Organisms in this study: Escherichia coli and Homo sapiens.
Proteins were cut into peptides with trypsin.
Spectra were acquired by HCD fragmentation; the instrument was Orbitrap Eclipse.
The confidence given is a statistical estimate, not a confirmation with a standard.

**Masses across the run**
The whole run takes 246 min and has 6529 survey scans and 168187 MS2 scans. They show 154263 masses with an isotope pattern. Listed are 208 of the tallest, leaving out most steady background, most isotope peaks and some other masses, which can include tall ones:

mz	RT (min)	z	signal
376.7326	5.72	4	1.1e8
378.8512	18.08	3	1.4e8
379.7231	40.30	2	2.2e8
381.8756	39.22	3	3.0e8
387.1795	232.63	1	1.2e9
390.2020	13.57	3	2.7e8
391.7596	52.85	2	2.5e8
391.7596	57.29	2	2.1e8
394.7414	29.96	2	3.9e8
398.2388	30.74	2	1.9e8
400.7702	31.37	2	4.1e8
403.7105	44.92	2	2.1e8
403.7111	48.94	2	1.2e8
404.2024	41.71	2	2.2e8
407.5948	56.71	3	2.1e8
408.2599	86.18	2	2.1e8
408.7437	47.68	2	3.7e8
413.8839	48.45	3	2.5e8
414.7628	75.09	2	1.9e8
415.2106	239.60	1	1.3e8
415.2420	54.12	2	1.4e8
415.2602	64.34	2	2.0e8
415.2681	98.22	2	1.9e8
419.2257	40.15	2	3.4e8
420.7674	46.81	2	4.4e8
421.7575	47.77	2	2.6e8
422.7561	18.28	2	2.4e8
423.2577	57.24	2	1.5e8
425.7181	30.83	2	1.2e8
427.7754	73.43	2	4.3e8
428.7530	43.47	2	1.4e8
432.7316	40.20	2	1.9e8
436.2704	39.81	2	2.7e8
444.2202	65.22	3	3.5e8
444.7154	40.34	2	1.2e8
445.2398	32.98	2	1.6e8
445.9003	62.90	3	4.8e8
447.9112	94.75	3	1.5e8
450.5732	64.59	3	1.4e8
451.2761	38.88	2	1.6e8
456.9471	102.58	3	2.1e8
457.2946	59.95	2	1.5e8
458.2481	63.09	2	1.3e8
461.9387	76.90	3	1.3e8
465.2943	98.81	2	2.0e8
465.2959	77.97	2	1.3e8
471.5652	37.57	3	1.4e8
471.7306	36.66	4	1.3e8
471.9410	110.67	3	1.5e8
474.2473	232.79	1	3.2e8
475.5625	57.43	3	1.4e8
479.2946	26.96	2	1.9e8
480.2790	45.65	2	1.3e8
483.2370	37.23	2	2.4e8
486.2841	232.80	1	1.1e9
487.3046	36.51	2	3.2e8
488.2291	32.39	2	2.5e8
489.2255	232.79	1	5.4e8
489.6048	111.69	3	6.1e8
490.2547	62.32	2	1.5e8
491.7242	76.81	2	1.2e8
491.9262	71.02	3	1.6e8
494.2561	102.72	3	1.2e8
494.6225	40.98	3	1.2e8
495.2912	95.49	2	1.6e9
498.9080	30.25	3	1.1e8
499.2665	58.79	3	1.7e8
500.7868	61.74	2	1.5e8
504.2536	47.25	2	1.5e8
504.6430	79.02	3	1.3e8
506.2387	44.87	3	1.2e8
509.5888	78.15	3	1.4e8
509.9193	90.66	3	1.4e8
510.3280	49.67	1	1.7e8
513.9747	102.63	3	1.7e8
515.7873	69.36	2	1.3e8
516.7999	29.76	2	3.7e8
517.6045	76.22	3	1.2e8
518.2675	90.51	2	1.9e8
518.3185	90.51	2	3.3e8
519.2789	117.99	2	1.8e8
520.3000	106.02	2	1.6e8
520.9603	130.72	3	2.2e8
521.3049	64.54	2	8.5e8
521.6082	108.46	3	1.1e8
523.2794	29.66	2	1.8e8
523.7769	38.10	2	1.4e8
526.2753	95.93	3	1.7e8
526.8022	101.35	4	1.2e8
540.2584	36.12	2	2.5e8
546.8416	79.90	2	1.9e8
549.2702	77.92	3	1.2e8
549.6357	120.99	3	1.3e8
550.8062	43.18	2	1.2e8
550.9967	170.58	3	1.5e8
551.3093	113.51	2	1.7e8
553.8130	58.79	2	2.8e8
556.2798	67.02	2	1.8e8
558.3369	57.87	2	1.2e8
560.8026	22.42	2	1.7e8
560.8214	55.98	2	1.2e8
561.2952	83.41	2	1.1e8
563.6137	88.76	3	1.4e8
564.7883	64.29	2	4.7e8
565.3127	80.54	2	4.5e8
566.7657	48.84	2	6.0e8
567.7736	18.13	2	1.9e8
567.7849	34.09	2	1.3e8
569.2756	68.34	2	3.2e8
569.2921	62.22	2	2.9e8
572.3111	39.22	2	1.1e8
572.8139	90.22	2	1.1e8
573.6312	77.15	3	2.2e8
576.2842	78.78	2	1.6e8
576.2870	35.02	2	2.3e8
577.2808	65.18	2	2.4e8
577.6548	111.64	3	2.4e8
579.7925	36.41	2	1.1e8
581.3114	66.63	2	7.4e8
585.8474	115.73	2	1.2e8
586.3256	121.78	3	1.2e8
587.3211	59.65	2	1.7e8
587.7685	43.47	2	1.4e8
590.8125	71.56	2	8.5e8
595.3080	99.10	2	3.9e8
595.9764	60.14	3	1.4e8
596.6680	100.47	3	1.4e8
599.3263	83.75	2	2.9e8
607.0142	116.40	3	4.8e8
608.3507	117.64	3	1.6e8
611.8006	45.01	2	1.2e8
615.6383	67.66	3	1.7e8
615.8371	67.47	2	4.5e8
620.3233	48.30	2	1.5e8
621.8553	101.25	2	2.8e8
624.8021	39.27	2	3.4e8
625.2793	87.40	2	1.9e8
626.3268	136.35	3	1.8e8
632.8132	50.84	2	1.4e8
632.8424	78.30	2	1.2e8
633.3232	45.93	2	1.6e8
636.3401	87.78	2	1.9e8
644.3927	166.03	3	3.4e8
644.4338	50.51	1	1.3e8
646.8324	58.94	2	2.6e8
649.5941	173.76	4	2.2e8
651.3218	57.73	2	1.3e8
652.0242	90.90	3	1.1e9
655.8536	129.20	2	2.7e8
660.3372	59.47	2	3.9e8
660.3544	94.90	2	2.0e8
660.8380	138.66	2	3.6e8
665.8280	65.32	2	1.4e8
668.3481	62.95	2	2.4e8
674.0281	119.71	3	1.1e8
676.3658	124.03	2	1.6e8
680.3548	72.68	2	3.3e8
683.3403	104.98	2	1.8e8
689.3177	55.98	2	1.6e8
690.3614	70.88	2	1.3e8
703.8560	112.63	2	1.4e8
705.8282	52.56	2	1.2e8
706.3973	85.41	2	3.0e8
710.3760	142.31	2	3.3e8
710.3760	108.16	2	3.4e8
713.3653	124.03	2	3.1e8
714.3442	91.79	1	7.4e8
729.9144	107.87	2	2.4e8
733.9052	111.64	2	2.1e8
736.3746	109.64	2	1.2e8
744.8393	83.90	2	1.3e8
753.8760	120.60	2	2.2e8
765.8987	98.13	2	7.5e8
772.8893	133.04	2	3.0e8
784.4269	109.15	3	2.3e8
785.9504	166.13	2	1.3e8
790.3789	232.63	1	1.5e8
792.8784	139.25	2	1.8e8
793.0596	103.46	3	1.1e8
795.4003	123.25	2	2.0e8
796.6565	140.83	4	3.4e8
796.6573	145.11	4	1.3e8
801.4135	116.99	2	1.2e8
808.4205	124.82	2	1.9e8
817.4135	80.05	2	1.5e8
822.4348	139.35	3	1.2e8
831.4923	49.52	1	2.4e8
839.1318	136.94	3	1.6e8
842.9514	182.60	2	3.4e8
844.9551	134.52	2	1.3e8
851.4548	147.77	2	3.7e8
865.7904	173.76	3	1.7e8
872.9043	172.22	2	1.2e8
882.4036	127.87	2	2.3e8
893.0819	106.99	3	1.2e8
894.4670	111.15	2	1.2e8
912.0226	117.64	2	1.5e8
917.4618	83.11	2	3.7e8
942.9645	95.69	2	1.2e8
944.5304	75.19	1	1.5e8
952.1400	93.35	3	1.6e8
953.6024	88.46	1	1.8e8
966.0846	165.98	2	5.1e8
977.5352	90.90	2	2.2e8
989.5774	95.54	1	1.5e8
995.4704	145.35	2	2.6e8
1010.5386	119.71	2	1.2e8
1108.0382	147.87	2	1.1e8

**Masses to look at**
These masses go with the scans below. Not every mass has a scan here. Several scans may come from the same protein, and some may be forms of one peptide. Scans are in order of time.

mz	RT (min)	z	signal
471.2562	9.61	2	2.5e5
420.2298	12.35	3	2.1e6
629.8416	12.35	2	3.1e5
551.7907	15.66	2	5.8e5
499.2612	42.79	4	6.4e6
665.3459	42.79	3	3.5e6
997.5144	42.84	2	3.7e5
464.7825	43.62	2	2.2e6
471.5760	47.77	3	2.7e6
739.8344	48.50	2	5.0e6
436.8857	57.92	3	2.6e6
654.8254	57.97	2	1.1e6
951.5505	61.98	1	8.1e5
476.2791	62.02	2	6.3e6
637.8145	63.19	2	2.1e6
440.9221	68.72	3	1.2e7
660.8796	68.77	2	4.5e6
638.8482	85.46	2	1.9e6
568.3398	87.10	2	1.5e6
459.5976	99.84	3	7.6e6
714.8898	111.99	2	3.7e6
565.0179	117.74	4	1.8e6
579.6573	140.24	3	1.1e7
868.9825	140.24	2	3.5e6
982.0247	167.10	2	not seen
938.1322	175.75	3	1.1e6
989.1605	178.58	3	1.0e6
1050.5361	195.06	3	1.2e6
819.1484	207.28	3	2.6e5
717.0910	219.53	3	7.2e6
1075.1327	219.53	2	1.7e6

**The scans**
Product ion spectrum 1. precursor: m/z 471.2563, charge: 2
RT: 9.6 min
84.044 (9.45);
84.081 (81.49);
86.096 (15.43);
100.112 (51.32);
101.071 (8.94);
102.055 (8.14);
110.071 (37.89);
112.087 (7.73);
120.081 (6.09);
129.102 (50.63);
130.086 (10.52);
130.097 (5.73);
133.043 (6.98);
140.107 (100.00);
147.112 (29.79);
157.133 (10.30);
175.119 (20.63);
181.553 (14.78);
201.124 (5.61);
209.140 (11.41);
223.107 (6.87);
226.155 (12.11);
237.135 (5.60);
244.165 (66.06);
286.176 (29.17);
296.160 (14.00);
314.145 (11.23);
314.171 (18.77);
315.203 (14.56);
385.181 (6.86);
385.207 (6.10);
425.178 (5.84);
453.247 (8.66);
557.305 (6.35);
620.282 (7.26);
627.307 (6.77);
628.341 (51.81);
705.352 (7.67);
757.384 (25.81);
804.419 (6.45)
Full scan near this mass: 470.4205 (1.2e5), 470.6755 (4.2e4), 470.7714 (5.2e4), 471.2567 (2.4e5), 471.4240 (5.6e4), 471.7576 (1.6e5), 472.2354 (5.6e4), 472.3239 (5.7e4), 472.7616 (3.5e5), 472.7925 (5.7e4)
Annotation:
mz,ion
84.044,E-H2O immonium
84.081,K-NH3 immonium
101.071,Q immonium
102.055,E immonium
129.102,y1-H2O
130.086,y1-NH3
147.112,y1
157.133,a1
226.155,y2-H2O
244.165,y2
286.176,a2
296.160,b2-H2O
314.145,internal-ANQ
314.171,b2
315.203,y3
385.181,internal-ANQA
385.207,b3
557.305,y5
627.307,b5
628.341,y6
757.384,y7
Best hit: K[Propionyl]EANQAPK
ID confidence: fair, 80%
Also possible: [Propionyl]-KEANQAPK, speculative, 10%
These differ only in where the modification sits.
From: Leucine-rich repeat-containing protein 59 (LRRC59, Q96AG4)

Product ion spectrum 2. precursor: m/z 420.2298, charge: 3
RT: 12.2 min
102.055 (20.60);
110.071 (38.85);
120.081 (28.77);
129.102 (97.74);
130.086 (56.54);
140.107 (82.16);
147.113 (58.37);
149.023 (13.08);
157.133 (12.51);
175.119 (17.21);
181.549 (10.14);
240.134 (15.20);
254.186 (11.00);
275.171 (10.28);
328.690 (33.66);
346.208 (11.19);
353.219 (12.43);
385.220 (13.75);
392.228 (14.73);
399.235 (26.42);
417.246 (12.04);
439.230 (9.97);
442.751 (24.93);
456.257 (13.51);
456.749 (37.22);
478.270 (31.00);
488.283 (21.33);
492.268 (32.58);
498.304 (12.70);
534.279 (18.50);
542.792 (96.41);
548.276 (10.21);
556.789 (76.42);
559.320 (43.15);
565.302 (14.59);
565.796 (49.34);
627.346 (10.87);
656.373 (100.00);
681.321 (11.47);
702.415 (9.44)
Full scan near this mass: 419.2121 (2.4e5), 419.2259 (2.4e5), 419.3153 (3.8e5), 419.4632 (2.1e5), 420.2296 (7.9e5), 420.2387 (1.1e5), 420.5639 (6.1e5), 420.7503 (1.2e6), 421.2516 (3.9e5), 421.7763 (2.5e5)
Annotation:
mz,ion
102.055,E immonium
129.102,y1-H2O
130.086,y1-NH3
147.113,y1
385.220,internal-VER
392.228,b6 2+
399.235,b3
456.749,b7 2+
492.268,b8 2+
498.304,b4
548.276,b9-NH3 2+
556.789,b9 2+
627.346,b5
Best hit: RLEVEREAEK
ID confidence: firm, 99%
Also possible: none close
From: Leucine-rich repeat-containing protein 59 (LRRC59, Q96AG4)

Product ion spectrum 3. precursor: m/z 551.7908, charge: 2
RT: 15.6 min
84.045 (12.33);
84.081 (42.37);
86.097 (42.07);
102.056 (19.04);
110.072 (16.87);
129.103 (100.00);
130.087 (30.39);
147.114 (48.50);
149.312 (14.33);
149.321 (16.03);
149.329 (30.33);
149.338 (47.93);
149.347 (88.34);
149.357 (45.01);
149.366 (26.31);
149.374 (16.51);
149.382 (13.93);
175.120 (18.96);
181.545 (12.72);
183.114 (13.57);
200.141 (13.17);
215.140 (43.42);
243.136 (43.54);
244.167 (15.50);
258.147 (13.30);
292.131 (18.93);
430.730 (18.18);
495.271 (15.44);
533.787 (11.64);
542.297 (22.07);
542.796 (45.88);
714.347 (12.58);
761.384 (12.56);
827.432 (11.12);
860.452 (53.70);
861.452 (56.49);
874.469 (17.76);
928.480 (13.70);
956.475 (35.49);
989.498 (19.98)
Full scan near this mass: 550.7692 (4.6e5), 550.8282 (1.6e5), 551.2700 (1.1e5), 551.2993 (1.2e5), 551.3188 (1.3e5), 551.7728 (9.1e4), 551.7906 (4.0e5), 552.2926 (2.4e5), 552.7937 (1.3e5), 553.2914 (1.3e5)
Annotation:
mz,ion
84.045,E-H2O immonium
84.081,K-NH3 immonium
86.097,L/I immonium
102.056,E immonium
129.103,y1-H2O
130.087,y1-NH3
147.114,y1
215.140,a2
243.136,b2
258.147,y2-H2O
430.730,y7 2+
761.384,y6
827.432,b7
860.452,y7
861.452,y7 iso1
928.480,a8
956.475,b8
989.498,y8
Best hit: LEVEREAEK
ID confidence: firm, 99%
Also possible: none close
From: Leucine-rich repeat-containing protein 59 (LRRC59, Q96AG4)

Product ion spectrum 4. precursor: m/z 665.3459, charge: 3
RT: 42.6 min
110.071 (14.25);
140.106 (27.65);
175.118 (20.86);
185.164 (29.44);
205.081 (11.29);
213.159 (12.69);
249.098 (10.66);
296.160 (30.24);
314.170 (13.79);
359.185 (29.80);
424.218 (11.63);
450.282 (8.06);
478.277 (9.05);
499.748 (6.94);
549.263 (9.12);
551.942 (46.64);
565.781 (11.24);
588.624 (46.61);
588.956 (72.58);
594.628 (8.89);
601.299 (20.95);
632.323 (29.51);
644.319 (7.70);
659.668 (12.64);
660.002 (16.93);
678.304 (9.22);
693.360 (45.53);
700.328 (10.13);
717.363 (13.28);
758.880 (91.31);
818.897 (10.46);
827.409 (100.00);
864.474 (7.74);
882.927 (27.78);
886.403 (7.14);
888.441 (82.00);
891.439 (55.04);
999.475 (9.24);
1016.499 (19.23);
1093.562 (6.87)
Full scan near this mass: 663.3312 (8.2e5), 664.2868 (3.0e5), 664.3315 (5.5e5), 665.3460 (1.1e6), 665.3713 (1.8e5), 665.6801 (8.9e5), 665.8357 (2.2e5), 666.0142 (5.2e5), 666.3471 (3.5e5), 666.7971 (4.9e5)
Annotation:
mz,ion
110.071,H immonium
175.118,y1
185.164,a2
213.159,b2
296.160,b5-H2O 2+
359.185,y5 2+
450.282,a4
478.277,b4
551.942,y13 3+
565.781,y9 2+
594.628,y14 3+
601.299,y10 2+
632.323,y15 3+
659.668,parent-NH3 3+
660.002,parent-NH3 3+ iso1
693.360,y11 2+
717.363,y5
758.880,y12 2+
818.897,y13-NH3 2+
827.409,y13 2+
864.474,b7
882.927,y14-NH3 2+
886.403,y7-NH3
891.439,y14 2+
Best hit: VLQHMK[Propionyl]AVQADQERER
ID confidence: good, 90%
Also possible: none close
From: Leucine-rich repeat-containing protein 59 (LRRC59, Q96AG4)

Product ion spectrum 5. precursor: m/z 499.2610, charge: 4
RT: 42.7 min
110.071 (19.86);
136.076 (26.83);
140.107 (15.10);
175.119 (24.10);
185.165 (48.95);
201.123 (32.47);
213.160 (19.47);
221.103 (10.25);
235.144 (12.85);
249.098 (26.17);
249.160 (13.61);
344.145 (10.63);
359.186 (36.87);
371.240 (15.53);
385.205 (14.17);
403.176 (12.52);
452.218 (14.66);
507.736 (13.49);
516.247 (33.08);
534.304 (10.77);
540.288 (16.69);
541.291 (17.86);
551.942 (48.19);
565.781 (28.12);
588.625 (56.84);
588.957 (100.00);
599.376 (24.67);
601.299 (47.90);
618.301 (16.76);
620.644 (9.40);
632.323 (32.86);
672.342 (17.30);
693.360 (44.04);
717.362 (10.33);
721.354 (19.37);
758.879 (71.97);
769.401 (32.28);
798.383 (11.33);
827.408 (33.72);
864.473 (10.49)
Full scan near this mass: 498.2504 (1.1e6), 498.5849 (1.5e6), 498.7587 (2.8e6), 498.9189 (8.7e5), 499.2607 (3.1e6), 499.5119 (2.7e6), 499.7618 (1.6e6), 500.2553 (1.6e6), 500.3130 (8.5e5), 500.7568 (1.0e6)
Same neutral mass as scan 4, at another charge and at about the same time. Recurring here: that scan's y5 2+, y9 2+, y10 2+, y11 2+, y12 2+, y13 2+, y13 3+ and y15 3+.
Annotation:
mz,ion
110.071,H immonium
175.119,y1
185.165,a2
213.160,b2
359.186,y5 2+
452.218,y7 2+
507.736,y8-NH3 2+
516.247,y8 2+
551.942,y13 3+
565.781,y9 2+
601.299,y10 2+
632.323,y15 3+
693.360,y11 2+
717.362,y5
758.879,y12 2+
827.408,y13 2+
864.473,b7
Best hit: VLQHMK[Propionyl]AVQADQERER
ID confidence: good, 90%
Also possible: none close
From: Leucine-rich repeat-containing protein 59 (LRRC59, Q96AG4)

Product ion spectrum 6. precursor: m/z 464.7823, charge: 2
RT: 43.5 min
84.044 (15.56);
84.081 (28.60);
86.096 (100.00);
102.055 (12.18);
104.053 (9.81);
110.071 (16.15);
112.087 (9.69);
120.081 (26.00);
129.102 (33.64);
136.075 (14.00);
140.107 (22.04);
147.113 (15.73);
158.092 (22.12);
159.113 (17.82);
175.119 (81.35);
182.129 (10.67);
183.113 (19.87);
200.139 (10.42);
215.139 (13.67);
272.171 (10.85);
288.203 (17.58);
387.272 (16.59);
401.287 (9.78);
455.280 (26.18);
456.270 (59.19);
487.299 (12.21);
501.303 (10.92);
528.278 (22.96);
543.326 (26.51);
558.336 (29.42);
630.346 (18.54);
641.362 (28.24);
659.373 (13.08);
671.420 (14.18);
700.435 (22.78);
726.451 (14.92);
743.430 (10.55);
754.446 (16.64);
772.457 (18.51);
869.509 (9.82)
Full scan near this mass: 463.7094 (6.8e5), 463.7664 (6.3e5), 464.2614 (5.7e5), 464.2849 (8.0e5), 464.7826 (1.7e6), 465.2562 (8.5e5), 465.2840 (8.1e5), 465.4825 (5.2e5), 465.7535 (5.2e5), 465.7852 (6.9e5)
Annotation:
mz,ion
84.044,E-H2O immonium
86.096,L/I immonium
102.055,E immonium
112.087,R-NH3 immonium
158.092,y1-NH3
175.119,y1
288.203,y2
401.287,y3
456.270,parent-NH3 2+
528.278,b4
641.362,b5
659.373,y5
726.451,a6
754.446,b6
772.457,y6
Best hit: RLEELLR
ID confidence: firm, 98%
Also possible: none close
From: Exosome RNA helicase MTR4 (MTREX, P42285) (or a close relative)

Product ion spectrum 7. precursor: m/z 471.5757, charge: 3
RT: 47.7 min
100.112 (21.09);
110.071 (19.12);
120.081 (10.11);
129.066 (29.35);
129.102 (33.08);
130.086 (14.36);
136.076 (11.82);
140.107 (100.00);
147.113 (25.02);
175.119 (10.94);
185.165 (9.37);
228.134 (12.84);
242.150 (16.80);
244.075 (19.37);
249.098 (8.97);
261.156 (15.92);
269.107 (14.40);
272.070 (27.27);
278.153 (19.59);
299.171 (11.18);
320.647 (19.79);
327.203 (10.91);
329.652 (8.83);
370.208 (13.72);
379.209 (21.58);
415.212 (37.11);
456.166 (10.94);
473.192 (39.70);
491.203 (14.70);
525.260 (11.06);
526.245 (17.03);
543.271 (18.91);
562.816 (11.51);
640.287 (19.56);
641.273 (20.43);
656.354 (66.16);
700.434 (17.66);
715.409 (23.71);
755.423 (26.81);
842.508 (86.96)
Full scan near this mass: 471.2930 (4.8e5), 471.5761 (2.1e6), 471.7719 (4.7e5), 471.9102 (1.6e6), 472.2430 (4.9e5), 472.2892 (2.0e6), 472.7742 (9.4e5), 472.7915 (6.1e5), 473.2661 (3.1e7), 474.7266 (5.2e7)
Annotation:
mz,ion
110.071,H immonium
129.102,y1-H2O
130.086,y1-NH3
147.113,y1
272.070,b2-NH3
278.153,y2
320.647,b5-H2O 2+
329.652,b5 2+
370.208,internal-ANK[Propionyl]
379.209,internal-LQH
415.212,y3
456.166,b4-H2O
525.260,y4-H2O
526.245,y4-NH3
543.271,y4
562.816,y9 2+
640.287,b5-H2O
641.273,b5-NH3
656.354,y5
755.423,y6
Best hit: QC[Carbamidomethyl]ANK[Propionyl]VLQHMK
ID confidence: good, 90%
Also possible: none close
From: Leucine-rich repeat-containing protein 59 (LRRC59, Q96AG4)

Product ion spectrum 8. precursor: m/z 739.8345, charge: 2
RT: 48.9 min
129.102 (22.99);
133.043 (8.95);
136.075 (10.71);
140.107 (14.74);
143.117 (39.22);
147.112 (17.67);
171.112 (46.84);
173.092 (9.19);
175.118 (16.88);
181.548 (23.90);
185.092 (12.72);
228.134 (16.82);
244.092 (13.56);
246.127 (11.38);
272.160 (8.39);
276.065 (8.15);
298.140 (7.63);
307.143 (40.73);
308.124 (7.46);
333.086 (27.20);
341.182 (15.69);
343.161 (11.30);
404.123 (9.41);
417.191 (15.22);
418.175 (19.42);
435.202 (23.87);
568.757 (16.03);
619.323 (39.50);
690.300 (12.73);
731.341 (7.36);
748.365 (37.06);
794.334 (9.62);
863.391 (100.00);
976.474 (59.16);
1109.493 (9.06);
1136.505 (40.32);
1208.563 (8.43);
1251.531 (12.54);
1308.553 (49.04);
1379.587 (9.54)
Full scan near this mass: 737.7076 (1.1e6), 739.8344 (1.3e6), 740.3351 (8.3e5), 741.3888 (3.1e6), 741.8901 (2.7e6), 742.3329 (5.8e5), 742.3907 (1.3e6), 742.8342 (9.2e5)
Annotation:
mz,ion
129.102,y1-H2O
133.043,C(cam) immonium
143.117,a2
147.112,y1
171.112,b2
228.134,b3
244.092,internal-AGD
276.065,internal-DC[Carbamidomethyl]
307.143,y2
333.086,internal-GDC[Carbamidomethyl]
343.161,b4
404.123,internal-AGDC[Carbamidomethyl]
417.191,y3-H2O
418.175,y3-NH3
435.202,y3
568.757,y8 2+
619.323,y4
690.300,y11 2+
731.341,y5-NH3
748.365,y5
863.391,y6
976.474,y7
1136.505,y8
1251.531,y9
1308.553,y10
1379.587,y11
Best hit: VAGDC[Carbamidomethyl]LDEK[Propionyl]QC[Carbamidomethyl]K
ID confidence: good, 90%
Also possible: none close
From: Leucine-rich repeat-containing protein 59 (LRRC59, Q96AG4)

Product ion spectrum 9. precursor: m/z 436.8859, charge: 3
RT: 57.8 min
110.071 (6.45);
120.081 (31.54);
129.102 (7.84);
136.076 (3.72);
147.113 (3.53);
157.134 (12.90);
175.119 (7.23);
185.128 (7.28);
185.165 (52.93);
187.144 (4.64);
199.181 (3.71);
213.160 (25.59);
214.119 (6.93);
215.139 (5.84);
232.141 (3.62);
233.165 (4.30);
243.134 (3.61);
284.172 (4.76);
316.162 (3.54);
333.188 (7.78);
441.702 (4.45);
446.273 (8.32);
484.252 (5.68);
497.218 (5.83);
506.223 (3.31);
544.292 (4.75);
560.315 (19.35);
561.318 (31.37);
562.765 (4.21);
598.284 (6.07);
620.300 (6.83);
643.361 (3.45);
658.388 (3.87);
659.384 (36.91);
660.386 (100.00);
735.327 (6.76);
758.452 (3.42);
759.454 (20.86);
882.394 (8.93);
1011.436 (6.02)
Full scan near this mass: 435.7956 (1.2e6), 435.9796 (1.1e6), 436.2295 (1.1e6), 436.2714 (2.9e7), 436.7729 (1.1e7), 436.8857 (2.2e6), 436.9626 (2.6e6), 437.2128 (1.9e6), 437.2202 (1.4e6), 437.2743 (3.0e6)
Annotation:
mz,ion
120.081,F immonium
157.134,a2
185.128,b2
441.702,y7 2+
497.218,y8-H2O 2+
506.223,y8 2+
562.765,y9 2+
598.284,y10 2+
620.300,y5
735.327,y6
882.394,y7
1011.436,y8
Best hit: IALEFDKDRSD
ID confidence: firm, 99%
Also possible: none close
From: Serine beta-lactamase-like protein LACTB, mitochondrial (LACTB, P83111)
Likely co-fragmented peptide: IVVNLTGR, 2+, precursor 436.27. Ions: y1 175.119, b2 213.160, y2 232.141, y3 333.188, y4 446.273, y5 560.315, y6 659.384, y7 758.452

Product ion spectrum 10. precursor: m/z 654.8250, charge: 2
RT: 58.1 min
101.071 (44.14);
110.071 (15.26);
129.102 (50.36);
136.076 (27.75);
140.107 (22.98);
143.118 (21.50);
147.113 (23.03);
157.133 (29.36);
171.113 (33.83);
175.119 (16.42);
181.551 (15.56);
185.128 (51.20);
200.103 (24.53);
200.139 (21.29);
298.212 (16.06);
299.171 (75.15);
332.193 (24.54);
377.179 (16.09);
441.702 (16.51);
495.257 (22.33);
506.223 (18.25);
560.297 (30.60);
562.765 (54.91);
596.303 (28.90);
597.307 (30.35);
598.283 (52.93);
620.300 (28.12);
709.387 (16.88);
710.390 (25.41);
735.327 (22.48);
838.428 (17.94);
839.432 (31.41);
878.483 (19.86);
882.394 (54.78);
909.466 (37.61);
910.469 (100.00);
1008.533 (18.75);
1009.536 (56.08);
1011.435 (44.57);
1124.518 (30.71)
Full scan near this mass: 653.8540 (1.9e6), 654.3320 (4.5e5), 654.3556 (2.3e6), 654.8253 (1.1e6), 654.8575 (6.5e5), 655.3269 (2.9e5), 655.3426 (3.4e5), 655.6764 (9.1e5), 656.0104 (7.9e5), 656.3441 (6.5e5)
The same neutral mass as scan 9, at another charge and at about the same time. Shared peaks include scan 9's y5, y6, y7, y7 2+, y8, y8 2+, y9 2+ and y10 2+.
Annotation:
mz,ion
157.133,a2
185.128,b2
298.212,b3
377.179,y3
441.702,y7 2+
506.223,y8 2+
562.765,y9 2+
598.283,y10 2+
620.300,y5
735.327,y6
882.394,y7
1011.435,y8
1124.518,y9
Best hit: IALEFDKDRSD
ID confidence: firm, 99%
Also possible: none close
From: Serine beta-lactamase-like protein LACTB, mitochondrial (LACTB, P83111)
Likely co-fragmented peptide: VAQVAEITYGQK, 2+, precursor 653.85. Ions: y1 147.113, b2 171.113, b3 299.171, y3 332.193, y4 495.257, y5 596.303, y6 709.387, y7 838.428, y8 909.466, y9 1008.533

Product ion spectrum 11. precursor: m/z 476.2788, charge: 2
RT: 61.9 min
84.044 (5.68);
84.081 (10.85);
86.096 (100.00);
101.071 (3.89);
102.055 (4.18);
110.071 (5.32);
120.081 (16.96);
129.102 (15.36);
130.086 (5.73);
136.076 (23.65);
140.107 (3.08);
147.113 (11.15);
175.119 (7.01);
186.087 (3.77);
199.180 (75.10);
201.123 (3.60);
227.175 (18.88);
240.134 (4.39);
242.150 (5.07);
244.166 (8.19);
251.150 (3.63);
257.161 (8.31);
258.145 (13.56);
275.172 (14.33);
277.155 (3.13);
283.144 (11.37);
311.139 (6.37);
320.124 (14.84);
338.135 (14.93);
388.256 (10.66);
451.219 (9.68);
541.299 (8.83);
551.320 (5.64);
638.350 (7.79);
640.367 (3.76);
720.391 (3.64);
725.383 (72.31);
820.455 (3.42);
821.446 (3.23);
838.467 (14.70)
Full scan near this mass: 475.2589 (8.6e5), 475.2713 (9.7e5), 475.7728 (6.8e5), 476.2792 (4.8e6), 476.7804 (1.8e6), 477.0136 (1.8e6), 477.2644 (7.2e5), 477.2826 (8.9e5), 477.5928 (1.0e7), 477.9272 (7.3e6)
Annotation:
mz,ion
84.044,Q-NH3 immonium
84.081,K-NH3 immonium
86.096,L/I immonium
101.071,Q immonium
129.102,y1-H2O
130.086,y1-NH3
136.076,Y immonium
147.113,y1
199.180,a2
201.123,internal-LS
227.175,b2
242.150,internal-LQ
257.161,y2-H2O
258.145,y2-NH3
275.172,y2
277.155,internal-YL
320.124,internal-SSY-H2O
338.135,internal-SSY
388.256,y3
451.219,internal-LSSY
551.320,y4
638.350,y5
725.383,y6
820.455,y7-H2O
821.446,y7-NH3
838.467,y7
Best hit: LLSSYLQK
ID confidence: firm, 99%
Also possible: none close
From: Thymidylate kinase (DTYMK, P23919)

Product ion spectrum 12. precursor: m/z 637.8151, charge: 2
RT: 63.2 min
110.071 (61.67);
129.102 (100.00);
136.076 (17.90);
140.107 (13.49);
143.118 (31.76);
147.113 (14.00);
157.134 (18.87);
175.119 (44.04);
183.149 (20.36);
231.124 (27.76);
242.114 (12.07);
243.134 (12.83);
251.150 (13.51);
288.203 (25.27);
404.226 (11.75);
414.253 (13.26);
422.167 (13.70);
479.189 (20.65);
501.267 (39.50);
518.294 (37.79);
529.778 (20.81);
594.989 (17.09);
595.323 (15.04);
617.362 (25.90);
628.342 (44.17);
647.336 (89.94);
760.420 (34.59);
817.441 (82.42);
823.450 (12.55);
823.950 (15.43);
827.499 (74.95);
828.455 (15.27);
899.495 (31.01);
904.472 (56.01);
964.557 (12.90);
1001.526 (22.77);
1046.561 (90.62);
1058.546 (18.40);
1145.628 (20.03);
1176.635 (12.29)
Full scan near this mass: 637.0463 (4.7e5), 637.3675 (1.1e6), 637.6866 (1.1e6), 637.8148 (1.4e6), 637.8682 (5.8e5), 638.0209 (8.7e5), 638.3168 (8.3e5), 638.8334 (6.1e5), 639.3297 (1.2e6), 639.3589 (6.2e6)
Annotation:
mz,ion
175.119,y1
242.114,internal-SGP
288.203,y2
501.267,y9 2+
518.294,y4
529.778,y10 2+
647.336,y5
760.420,y6
817.441,y7
904.472,y8
1001.526,y9
1058.546,y10
Best hit: ESGPSGIETELR
ID confidence: firm, 99%
Also possible: none close
From: WD repeat-containing protein 36 (WDR36, Q8NI36)
Likely co-fragmented peptide: KHLEINPDHPIVETLR, 3+, precursor 637.69. Ions: y5 617.362, y7 827.499, y8 964.557, y10 1176.635

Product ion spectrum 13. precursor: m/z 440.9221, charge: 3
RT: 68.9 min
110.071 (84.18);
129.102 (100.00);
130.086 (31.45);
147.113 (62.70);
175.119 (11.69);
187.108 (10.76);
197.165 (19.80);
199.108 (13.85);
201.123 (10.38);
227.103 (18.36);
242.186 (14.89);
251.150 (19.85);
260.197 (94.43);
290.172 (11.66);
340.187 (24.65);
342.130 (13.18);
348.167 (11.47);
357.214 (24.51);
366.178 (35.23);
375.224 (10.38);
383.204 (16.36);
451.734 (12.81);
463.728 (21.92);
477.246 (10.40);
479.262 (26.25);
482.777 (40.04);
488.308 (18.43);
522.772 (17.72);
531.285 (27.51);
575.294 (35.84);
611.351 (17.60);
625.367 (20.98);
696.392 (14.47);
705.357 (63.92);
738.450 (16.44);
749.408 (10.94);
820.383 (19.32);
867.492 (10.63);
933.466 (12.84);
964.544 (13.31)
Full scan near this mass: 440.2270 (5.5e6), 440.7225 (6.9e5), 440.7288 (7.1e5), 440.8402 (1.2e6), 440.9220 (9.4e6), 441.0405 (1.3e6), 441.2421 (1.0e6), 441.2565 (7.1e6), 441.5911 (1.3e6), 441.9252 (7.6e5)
Annotation:
mz,ion
110.071,H immonium
129.102,y1-H2O
130.086,y1-NH3
147.113,y1
199.108,internal-PE-CO
227.103,internal-PE
242.186,b2
251.150,internal-LH
260.197,y2
340.187,b3-NH3
342.130,internal-DPE
357.214,b3
366.178,internal-HLD
375.224,y3
477.246,internal-PELH
479.262,internal-LHLD
482.777,y8 2+
488.308,y4
522.772,b9-NH3 2+
531.285,b9 2+
625.367,y5
696.392,b6
705.357,internal-PELHLD
738.450,y6
867.492,y7
964.544,y8
Best hit: KLDPELHLDIK
ID confidence: firm, 99%
Also possible: none close
From: Interleukin enhancer-binding factor 2 (ILF2, Q12905)

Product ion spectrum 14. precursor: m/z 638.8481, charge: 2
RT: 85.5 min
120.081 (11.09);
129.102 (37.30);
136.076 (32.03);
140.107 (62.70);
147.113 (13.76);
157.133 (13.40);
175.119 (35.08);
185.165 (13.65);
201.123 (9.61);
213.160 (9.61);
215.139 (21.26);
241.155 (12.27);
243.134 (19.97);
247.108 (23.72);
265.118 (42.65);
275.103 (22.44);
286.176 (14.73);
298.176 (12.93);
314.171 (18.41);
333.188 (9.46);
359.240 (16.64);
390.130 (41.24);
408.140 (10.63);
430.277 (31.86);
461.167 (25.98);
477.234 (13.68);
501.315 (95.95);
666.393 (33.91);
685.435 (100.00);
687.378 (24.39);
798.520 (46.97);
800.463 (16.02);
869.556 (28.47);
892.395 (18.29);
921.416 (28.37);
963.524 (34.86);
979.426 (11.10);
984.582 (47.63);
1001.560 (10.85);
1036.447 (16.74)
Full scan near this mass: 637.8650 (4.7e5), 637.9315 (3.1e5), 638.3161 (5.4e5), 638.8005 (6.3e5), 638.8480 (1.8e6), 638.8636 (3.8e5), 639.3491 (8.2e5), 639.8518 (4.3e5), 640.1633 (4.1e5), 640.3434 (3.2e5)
Annotation:
mz,ion
136.076,Y immonium
175.119,y1
265.118,a2
275.103,b2-H2O
359.240,y2
390.130,b3-H2O
408.140,b3
430.277,y3
461.167,b4-H2O
501.315,y4
685.435,y5
798.520,y6
869.556,y7
984.582,y8
Best hit: EYDALK[Propionyl]AAK[Propionyl]R
ID confidence: good, 90%
Also possible: none close
From: Leucine-rich repeat-containing protein 59 (LRRC59, Q96AG4)

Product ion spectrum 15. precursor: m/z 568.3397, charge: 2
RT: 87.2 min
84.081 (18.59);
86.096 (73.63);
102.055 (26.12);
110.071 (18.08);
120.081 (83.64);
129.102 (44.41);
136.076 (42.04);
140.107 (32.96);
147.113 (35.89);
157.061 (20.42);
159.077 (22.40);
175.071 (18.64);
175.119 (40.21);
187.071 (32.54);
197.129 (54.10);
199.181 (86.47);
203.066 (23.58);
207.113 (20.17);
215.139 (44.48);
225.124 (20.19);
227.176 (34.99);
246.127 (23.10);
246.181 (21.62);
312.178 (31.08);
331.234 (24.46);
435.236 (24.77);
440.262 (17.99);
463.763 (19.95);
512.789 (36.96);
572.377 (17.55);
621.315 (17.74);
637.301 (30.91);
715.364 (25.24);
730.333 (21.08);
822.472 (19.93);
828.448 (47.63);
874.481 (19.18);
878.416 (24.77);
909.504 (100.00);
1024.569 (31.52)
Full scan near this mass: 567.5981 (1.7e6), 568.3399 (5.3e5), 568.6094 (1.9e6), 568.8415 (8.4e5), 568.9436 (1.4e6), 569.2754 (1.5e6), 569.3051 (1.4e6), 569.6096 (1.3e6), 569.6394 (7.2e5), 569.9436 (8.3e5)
Relative to scan 11, the neutral mass is about 184.12 Da heavier. Recurring here: that scan's b2 and y1. Shifted by that mass: scan 11's y3 to 572.377 (y4 here), y5 to 822.472 (y6 here), y6 to 909.504 (y7 here).
Annotation:
mz,ion
84.081,K-NH3 immonium
86.096,L/I immonium
129.102,y1-H2O
136.076,Y immonium
147.113,y1
199.181,a2
227.176,b2
331.234,y2
572.377,y4
822.472,y6
909.504,y7
Best hit: LLSSYLQK[Propionyl]K
ID confidence: good, 90%
Also possible: none close
From: Thymidylate kinase (DTYMK, P23919)

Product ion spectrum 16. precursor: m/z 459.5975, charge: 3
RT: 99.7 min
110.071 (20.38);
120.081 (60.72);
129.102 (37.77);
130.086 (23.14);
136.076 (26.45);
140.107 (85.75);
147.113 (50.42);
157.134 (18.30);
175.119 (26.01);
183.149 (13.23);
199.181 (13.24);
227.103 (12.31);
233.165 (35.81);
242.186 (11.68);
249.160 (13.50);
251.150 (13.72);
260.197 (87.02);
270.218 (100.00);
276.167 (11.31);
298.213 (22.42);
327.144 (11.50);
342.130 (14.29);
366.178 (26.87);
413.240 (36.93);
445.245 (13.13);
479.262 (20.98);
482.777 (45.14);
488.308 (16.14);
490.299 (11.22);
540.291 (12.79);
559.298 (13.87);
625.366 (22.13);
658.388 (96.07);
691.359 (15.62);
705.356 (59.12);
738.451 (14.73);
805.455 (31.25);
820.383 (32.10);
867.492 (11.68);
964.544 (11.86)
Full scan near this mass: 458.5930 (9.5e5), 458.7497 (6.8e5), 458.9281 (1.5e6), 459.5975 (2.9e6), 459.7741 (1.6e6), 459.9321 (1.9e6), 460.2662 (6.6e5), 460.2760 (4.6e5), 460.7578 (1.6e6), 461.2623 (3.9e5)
Compared with scan 13, this peptide measures about 56.03 Da heavier. Recurring here: scan 13's y1, y2, y4, y5, y6, y7, y8 and y8 2+. Moved by the same mass, divided by the ion's charge: scan 13's b2 to 298.213, b3 to 413.240, b9 2+ to 559.298.
Annotation:
mz,ion
110.071,H immonium
129.102,y1-H2O
130.086,y1-NH3
147.113,y1
157.134,a1
227.103,internal-PE
242.186,y2-H2O
251.150,internal-LH
260.197,y2
270.218,a2
298.213,b2
342.130,internal-DPE
366.178,internal-HLD
413.240,b3
445.245,b7 2+
479.262,internal-LHLD
482.777,y8 2+
488.308,y4
540.291,y9 2+
559.298,b9 2+
625.366,y5
705.356,internal-PELHLD
738.451,y6
867.492,y7
964.544,y8
Best hit: K[Propionyl]LDPELHLDIK
ID confidence: tentative, 60%
Also possible: [Propionyl]-KLDPELHLDIK, speculative, 25%
These differ only in where the modification sits.
From: Interleukin enhancer-binding factor 2 (ILF2, Q12905)

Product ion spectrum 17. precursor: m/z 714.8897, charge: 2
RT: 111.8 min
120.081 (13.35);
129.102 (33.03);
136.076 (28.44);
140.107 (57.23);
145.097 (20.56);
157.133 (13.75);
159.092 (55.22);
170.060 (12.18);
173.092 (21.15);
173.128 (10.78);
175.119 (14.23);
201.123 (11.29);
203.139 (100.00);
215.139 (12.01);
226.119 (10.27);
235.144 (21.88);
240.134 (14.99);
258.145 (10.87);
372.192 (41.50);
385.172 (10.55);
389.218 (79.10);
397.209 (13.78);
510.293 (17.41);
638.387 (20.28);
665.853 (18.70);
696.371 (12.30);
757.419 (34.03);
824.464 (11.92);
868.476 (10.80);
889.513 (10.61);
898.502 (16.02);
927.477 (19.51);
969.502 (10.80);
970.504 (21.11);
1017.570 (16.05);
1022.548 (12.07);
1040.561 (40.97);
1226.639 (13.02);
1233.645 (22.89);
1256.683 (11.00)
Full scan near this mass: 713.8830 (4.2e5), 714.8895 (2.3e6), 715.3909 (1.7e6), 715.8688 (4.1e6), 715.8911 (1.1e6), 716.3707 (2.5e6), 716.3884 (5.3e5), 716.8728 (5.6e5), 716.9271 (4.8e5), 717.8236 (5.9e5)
Annotation: no ion series assigned
Best hit: no reliable match

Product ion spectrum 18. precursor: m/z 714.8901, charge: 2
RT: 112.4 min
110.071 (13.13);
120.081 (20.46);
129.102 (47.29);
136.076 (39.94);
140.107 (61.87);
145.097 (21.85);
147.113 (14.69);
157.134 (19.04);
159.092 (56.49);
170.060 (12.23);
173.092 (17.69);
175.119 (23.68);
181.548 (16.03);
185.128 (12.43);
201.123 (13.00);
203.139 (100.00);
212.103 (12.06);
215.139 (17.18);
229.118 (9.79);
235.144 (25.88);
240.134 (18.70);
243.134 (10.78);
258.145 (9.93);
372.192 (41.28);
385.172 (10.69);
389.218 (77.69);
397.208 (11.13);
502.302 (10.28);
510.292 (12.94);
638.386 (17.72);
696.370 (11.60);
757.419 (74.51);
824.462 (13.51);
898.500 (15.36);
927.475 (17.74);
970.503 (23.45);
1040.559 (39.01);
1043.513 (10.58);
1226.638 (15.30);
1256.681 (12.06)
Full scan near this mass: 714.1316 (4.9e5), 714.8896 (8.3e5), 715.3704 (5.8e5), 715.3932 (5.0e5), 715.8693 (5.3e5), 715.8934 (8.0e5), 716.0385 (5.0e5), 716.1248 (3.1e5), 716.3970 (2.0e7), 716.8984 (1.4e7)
Annotation: no ion series assigned
Best hit: no peptide assigned

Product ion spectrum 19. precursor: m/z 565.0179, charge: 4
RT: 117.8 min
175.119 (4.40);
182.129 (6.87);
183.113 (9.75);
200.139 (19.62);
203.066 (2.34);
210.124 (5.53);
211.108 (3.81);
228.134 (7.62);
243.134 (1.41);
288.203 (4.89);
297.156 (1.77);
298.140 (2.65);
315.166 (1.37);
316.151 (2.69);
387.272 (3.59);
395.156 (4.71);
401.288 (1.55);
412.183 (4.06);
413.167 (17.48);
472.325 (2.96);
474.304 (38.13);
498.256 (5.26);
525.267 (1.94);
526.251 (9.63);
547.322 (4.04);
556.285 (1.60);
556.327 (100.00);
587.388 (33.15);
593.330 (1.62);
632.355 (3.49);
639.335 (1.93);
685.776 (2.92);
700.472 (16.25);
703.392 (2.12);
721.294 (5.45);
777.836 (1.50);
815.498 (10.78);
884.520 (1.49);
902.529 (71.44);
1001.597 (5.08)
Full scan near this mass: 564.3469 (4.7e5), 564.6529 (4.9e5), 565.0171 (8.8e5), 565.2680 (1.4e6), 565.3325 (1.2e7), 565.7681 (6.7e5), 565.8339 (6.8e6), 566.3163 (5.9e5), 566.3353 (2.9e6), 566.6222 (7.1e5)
Annotation:
mz,ion
175.119,y1
288.203,y2
401.288,y3
472.325,y4
632.355,y5
685.776,b12 2+
703.392,y6
721.294,b13 2+
777.836,b14 2+
Best hit: IGTHN[Deamidated]GTFHC[Carbamidomethyl]DEALAC[Carbamidomethyl]ALLR
ID confidence: fair, 75%
Also possible: none of these, speculative, 25%
From: MYG1 exonuclease (MYG1, Q9HB07), if the peptide is right

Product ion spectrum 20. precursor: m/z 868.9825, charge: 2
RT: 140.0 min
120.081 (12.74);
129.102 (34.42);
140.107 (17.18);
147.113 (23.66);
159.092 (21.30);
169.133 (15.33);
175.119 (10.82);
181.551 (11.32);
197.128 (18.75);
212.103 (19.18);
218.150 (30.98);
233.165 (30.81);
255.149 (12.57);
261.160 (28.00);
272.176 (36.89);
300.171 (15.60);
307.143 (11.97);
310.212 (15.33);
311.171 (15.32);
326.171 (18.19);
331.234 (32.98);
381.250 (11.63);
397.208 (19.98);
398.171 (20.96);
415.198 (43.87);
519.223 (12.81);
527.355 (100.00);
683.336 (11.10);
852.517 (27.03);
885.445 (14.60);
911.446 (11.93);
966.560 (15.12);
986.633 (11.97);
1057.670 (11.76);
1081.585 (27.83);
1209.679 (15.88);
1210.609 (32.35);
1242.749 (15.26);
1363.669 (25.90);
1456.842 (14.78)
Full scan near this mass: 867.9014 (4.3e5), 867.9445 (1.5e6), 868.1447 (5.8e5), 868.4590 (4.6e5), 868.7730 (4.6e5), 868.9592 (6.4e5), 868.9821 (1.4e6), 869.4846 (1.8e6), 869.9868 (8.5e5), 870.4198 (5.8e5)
Annotation:
mz,ion
129.102,y1-H2O
147.113,y1
159.092,W immonium
169.133,internal-PV-CO
197.128,internal-PV
212.103,internal-NP
218.150,y2
272.176,a2
300.171,b2
310.212,internal-PVL
326.171,internal-PLD
331.234,y3
381.250,internal-PVLA
415.198,b3
527.355,y5
852.517,y8
885.445,b7
966.560,y9
1081.585,y10
1209.679,y11
1210.609,b10
Best hit: WLDLKDNPLDPVLAK
ID confidence: firm, 99%
Also possible: none close
From: Leucine-rich repeat-containing protein 59 (LRRC59, Q96AG4)

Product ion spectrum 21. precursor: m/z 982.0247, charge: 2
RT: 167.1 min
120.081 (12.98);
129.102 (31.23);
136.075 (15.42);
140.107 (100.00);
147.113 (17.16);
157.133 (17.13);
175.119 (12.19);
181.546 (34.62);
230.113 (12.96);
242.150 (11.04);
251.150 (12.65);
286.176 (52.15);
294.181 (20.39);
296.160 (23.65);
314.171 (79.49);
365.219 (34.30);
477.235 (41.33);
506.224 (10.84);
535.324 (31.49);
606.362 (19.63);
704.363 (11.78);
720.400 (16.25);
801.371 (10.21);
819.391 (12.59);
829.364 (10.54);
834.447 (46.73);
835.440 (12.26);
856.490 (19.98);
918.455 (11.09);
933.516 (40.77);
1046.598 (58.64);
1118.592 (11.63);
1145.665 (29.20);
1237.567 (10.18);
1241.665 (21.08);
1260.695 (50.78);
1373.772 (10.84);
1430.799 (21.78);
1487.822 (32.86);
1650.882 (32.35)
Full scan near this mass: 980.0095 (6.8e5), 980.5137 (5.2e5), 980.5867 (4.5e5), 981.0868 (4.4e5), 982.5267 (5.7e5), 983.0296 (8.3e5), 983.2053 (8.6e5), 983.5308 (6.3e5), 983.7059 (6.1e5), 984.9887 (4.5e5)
Annotation:
mz,ion
120.081,F immonium
129.102,y1-H2O
136.075,Y immonium
147.113,y1
157.133,a1
242.150,internal-AAV
286.176,a2
294.181,y2
296.160,b2-H2O
314.171,b2
365.219,y3
477.235,b3
535.324,y5
606.362,y6
704.363,b6
720.400,y7
801.371,b7-NH3
834.447,y8
933.516,y9
1046.598,y10
1145.665,y11
Best hit: K[Propionyl]EYGGLNVLVNNAAVAFK
ID confidence: good, 85%
Also possible: none of these, speculative, 15%
From: Carbonyl reductase [NADPH] 3 (CBR3, O75828)

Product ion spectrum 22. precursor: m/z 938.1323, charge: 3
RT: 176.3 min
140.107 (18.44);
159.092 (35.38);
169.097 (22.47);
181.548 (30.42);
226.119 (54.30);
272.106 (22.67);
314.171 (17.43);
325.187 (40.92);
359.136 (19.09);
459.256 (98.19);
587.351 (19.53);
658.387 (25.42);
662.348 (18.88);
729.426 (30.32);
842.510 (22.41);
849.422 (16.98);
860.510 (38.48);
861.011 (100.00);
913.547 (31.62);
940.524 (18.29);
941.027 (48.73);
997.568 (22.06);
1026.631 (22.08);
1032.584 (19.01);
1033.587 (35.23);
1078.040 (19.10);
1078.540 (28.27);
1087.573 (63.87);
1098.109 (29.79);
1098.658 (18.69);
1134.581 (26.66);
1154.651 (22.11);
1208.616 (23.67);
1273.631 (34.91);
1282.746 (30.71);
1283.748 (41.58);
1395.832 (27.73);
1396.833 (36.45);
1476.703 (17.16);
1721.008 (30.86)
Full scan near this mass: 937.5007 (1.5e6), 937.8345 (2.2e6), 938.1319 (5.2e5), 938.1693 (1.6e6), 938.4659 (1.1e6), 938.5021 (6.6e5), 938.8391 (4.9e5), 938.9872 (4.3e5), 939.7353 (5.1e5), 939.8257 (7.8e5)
Annotation:
mz,ion
159.092,W immonium
359.136,b3
662.348,y6
1078.040,y19 2+
1078.540,y19 2+ iso1
1087.573,y10
1134.581,y20 2+
1476.703,y13
Best hit: WGDSVLLVDLTHEEMPQSIVEATSR
ID confidence: good, 90%
Also possible: none close
From: Large ribosomal subunit protein uL4m (MRPL4, Q9BYD3)
Likely co-fragmented peptide: MSASQLEALC[Carbamidomethyl]PQVINAALALAAKPQSK, 3+, precursor 937.50. Ions: y4 459.256, y5 587.351, y6 658.387, y7 729.426, y8 842.510, y9 913.547, y10 1026.631, y13 1282.746, y14 1395.832

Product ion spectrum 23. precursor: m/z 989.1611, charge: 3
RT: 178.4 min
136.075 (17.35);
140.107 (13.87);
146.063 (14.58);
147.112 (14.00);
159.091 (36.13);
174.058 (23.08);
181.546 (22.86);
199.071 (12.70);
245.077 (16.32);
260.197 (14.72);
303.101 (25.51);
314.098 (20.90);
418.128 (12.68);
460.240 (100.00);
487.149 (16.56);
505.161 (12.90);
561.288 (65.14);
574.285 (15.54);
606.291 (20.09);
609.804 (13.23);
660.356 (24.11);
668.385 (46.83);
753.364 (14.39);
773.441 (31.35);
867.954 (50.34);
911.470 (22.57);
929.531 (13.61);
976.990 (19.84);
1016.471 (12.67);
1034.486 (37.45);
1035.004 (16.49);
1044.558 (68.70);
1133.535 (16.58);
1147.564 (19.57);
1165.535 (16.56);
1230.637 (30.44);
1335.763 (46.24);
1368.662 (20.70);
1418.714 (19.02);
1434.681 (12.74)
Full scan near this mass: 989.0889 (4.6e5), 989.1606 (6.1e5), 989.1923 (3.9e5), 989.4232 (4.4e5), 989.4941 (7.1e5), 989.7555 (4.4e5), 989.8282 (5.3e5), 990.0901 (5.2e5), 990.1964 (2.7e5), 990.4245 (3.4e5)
Annotation:
mz,ion
136.075,Y immonium
147.112,y1
159.091,W immonium
460.240,y4
561.288,y5
660.356,y6
773.441,y7
929.531,y9
1016.471,b10-H2O
1034.486,b10
1044.558,y10
1147.564,b11
1230.637,y11
1418.714,y13
1434.681,b14
Best hit: ILGQEGDASYLASEISTWDGVIVTPSEK
ID confidence: good, 90%
Also possible: none close
From: Interleukin enhancer-binding factor 2 (ILF2, Q12905)

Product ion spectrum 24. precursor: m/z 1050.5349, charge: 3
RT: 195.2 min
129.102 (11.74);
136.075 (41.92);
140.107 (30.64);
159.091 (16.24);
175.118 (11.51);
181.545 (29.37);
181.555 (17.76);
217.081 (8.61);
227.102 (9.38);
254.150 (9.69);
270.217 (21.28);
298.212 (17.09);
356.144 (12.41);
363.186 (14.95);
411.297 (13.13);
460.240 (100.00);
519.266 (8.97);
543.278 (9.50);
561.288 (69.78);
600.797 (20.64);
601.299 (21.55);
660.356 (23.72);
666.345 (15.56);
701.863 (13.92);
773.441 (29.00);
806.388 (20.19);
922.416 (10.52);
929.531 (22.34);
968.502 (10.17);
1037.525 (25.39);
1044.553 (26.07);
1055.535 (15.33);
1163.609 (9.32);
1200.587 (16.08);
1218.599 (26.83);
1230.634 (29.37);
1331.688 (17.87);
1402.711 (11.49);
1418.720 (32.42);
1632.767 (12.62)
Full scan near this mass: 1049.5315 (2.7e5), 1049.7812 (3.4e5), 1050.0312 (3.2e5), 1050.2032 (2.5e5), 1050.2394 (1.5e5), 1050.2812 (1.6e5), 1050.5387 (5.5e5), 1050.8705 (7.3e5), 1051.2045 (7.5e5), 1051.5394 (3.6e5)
Compared with scan 23, the neutral mass is about 184.12 Da heavier. Recurring here: that scan's y4, y5, y6, y7, y9, y10, y11 and y13. Moved by the same mass: scan 23's b10 to 1218.599 (b11 here), b11 to 1331.688 (b12 here).
Annotation:
mz,ion
129.102,y1-H2O
136.075,Y immonium
159.091,W immonium
217.081,internal-SE
270.217,a2
298.212,b2
363.186,y3
411.297,b3
460.240,y4
519.266,b10-H2O 2+
543.278,y5-H2O
561.288,y5
600.797,b11-H2O 2+
601.299,b11-H2O 2+ iso1
660.356,y6
666.345,b12 2+
701.863,b13 2+
773.441,y7
929.531,y9
968.502,b9
1037.525,b10-H2O
1044.553,y10
1055.535,b10
1200.587,b11-H2O
1218.599,b11
1230.634,y11
1331.688,b12
1402.711,b13
1418.720,y13
Best hit: K[Propionyl]ILGQEGDASYLASEISTWDGVIVTPSEK
ID confidence: fair, 65%
Also possible: [Propionyl]-KILGQEGDASYLASEISTWDGVIVTPSEK, speculative, 20%; none of these, speculative, 15%
These differ only in where the modification sits.
From: Interleukin enhancer-binding factor 2 (ILF2, Q12905)

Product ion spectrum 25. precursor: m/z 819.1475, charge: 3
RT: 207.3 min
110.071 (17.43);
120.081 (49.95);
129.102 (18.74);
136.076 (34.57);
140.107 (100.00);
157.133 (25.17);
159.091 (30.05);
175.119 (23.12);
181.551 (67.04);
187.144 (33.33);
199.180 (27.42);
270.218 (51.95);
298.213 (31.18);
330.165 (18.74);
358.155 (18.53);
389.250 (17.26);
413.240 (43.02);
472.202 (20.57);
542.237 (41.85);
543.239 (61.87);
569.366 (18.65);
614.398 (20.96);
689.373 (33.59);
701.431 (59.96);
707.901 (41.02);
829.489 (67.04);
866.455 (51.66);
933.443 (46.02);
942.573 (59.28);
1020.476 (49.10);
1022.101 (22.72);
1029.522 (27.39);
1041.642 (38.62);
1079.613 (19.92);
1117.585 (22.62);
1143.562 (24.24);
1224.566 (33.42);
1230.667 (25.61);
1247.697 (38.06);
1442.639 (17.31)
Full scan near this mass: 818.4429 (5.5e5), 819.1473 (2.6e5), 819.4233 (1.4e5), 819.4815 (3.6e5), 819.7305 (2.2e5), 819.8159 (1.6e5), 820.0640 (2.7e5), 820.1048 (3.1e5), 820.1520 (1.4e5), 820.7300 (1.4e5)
Annotation:
mz,ion
110.071,H immonium
157.133,a1
175.119,y1
270.218,a2
298.213,b2
413.240,b3
614.398,y6
701.431,y7
707.901,b11 2+
829.489,y8
942.573,y9
1022.101,y18 2+
1041.642,y10
1079.613,y19 2+
1117.585,b9
1230.667,b10
Best hit: K[Propionyl]LDPELHLDIK[Propionyl]VLQSALAAIR
ID confidence: fair, 80%
Also possible: none of these, speculative, 20%
From: Interleukin enhancer-binding factor 2 (ILF2, Q12905), if the peptide is right

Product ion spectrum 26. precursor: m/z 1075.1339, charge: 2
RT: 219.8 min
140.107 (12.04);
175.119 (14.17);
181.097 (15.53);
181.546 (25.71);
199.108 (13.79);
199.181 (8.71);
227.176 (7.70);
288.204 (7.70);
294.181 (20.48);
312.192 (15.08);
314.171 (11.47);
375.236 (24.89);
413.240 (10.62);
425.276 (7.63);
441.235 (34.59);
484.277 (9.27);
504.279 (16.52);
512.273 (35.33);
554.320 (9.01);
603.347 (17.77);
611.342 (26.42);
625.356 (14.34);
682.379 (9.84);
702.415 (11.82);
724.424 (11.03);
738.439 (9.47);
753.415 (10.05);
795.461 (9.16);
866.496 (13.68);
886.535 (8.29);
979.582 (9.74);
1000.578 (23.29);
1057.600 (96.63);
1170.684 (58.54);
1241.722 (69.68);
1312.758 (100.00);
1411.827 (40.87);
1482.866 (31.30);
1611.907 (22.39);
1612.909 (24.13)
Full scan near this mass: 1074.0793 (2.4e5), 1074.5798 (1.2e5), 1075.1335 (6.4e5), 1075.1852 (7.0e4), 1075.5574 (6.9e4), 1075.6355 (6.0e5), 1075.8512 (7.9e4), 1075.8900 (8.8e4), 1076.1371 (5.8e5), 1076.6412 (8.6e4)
Annotation:
mz,ion
175.119,y1
181.097,internal-PT-H2O
199.108,internal-PT
199.181,a2
227.176,b2
288.204,y2
294.181,internal-LPT-H2O
312.192,internal-LPT
314.171,internal-LEA
375.236,y3
413.240,internal-LEAV
425.276,b4
441.235,internal-PTLE
504.279,y4
512.273,internal-PTLEA
603.347,y5
611.342,internal-PTLEAV
702.415,y6
724.424,b14 2+
738.439,b7
886.535,y7
979.582,b10
1000.578,y8
1057.600,y9
1170.684,y10
1241.722,y11
1312.758,y12
1411.827,y13
1482.866,y14
1611.907,y15
1612.909,y15 iso1
Best hit: ILPTLEAVAALGNK[Propionyl]VVESLR
ID confidence: good, 90%
Also possible: none close
From: Interleukin enhancer-binding factor 2 (ILF2, Q12905)

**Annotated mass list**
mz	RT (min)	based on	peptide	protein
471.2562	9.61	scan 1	K[Propionyl]EANQAPK (site uncertain)	LRRC59
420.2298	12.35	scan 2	RLEVEREAEK	LRRC59
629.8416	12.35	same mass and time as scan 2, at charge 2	RLEVEREAEK	LRRC59
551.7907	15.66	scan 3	LEVEREAEK	LRRC59
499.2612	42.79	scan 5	VLQHMK[Propionyl]AVQADQERER	LRRC59
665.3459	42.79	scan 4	VLQHMK[Propionyl]AVQADQERER	LRRC59
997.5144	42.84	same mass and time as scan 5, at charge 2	VLQHMK[Propionyl]AVQADQERER	LRRC59
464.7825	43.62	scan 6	RLEELLR	MTREX (or a close relative)
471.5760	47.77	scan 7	QC[Carbamidomethyl]ANK[Propionyl]VLQHMK	LRRC59
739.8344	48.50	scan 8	VAGDC[Carbamidomethyl]LDEK[Propionyl]QC[Carbamidomethyl]K	LRRC59
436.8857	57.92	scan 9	IALEFDKDRSD	LACTB
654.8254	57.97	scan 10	IALEFDKDRSD	LACTB
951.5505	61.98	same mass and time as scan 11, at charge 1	LLSSYLQK	DTYMK
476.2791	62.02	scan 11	LLSSYLQK	DTYMK
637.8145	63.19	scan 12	ESGPSGIETELR	WDR36
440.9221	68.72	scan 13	KLDPELHLDIK	ILF2
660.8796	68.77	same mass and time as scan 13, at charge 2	KLDPELHLDIK	ILF2
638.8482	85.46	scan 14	EYDALK[Propionyl]AAK[Propionyl]R	LRRC59
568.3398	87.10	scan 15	LLSSYLQK[Propionyl]K	DTYMK
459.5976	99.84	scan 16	K[Propionyl]LDPELHLDIK (site uncertain)	ILF2
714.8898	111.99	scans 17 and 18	unassigned	-
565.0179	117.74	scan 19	IGTHN[Deamidated]GTFHC[Carbamidomethyl]DEALAC[Carbamidomethyl]ALLR (uncertain)	MYG1, if the peptide is right
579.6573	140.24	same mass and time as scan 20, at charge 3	WLDLKDNPLDPVLAK	LRRC59
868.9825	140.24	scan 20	WLDLKDNPLDPVLAK	LRRC59
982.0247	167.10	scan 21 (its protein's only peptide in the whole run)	K[Propionyl]EYGGLNVLVNNAAVAFK	CBR3 (rests on one peptide)
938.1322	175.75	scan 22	WGDSVLLVDLTHEEMPQSIVEATSR	MRPL4
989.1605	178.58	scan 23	ILGQEGDASYLASEISTWDGVIVTPSEK	ILF2
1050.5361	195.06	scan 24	K[Propionyl]ILGQEGDASYLASEISTWDGVIVTPSEK (site uncertain)	ILF2
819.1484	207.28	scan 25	K[Propionyl]LDPELHLDIK[Propionyl]VLQSALAAIR (uncertain)	ILF2, if the peptide is right
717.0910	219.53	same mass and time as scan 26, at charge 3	ILPTLEAVAALGNK[Propionyl]VVESLR	ILF2
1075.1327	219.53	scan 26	ILPTLEAVAALGNK[Propionyl]VVESLR	ILF2

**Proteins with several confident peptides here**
- Scans 1, 2, 3, 4, 5, 7, 8, 14 and 20: 8 peptides of Leucine-rich repeat-containing protein 59 (LRRC59, Q96AG4). These scans cover residues 112-159, 162-171, 202-211 and 219-226 of its 307 residues.
- Scans 11 and 15: 2 peptides of Thymidylate kinase (DTYMK, P23919). These scans cover residues 52-60 of its 212 residues.
- Scans 13, 16, 23, 24 and 26: 4 peptides of Interleukin enhancer-binding factor 2 (ILF2, Q12905). These scans cover residues 128-147, 186-196 and 328-356 of its 390 residues. Scan 25 may belong here too.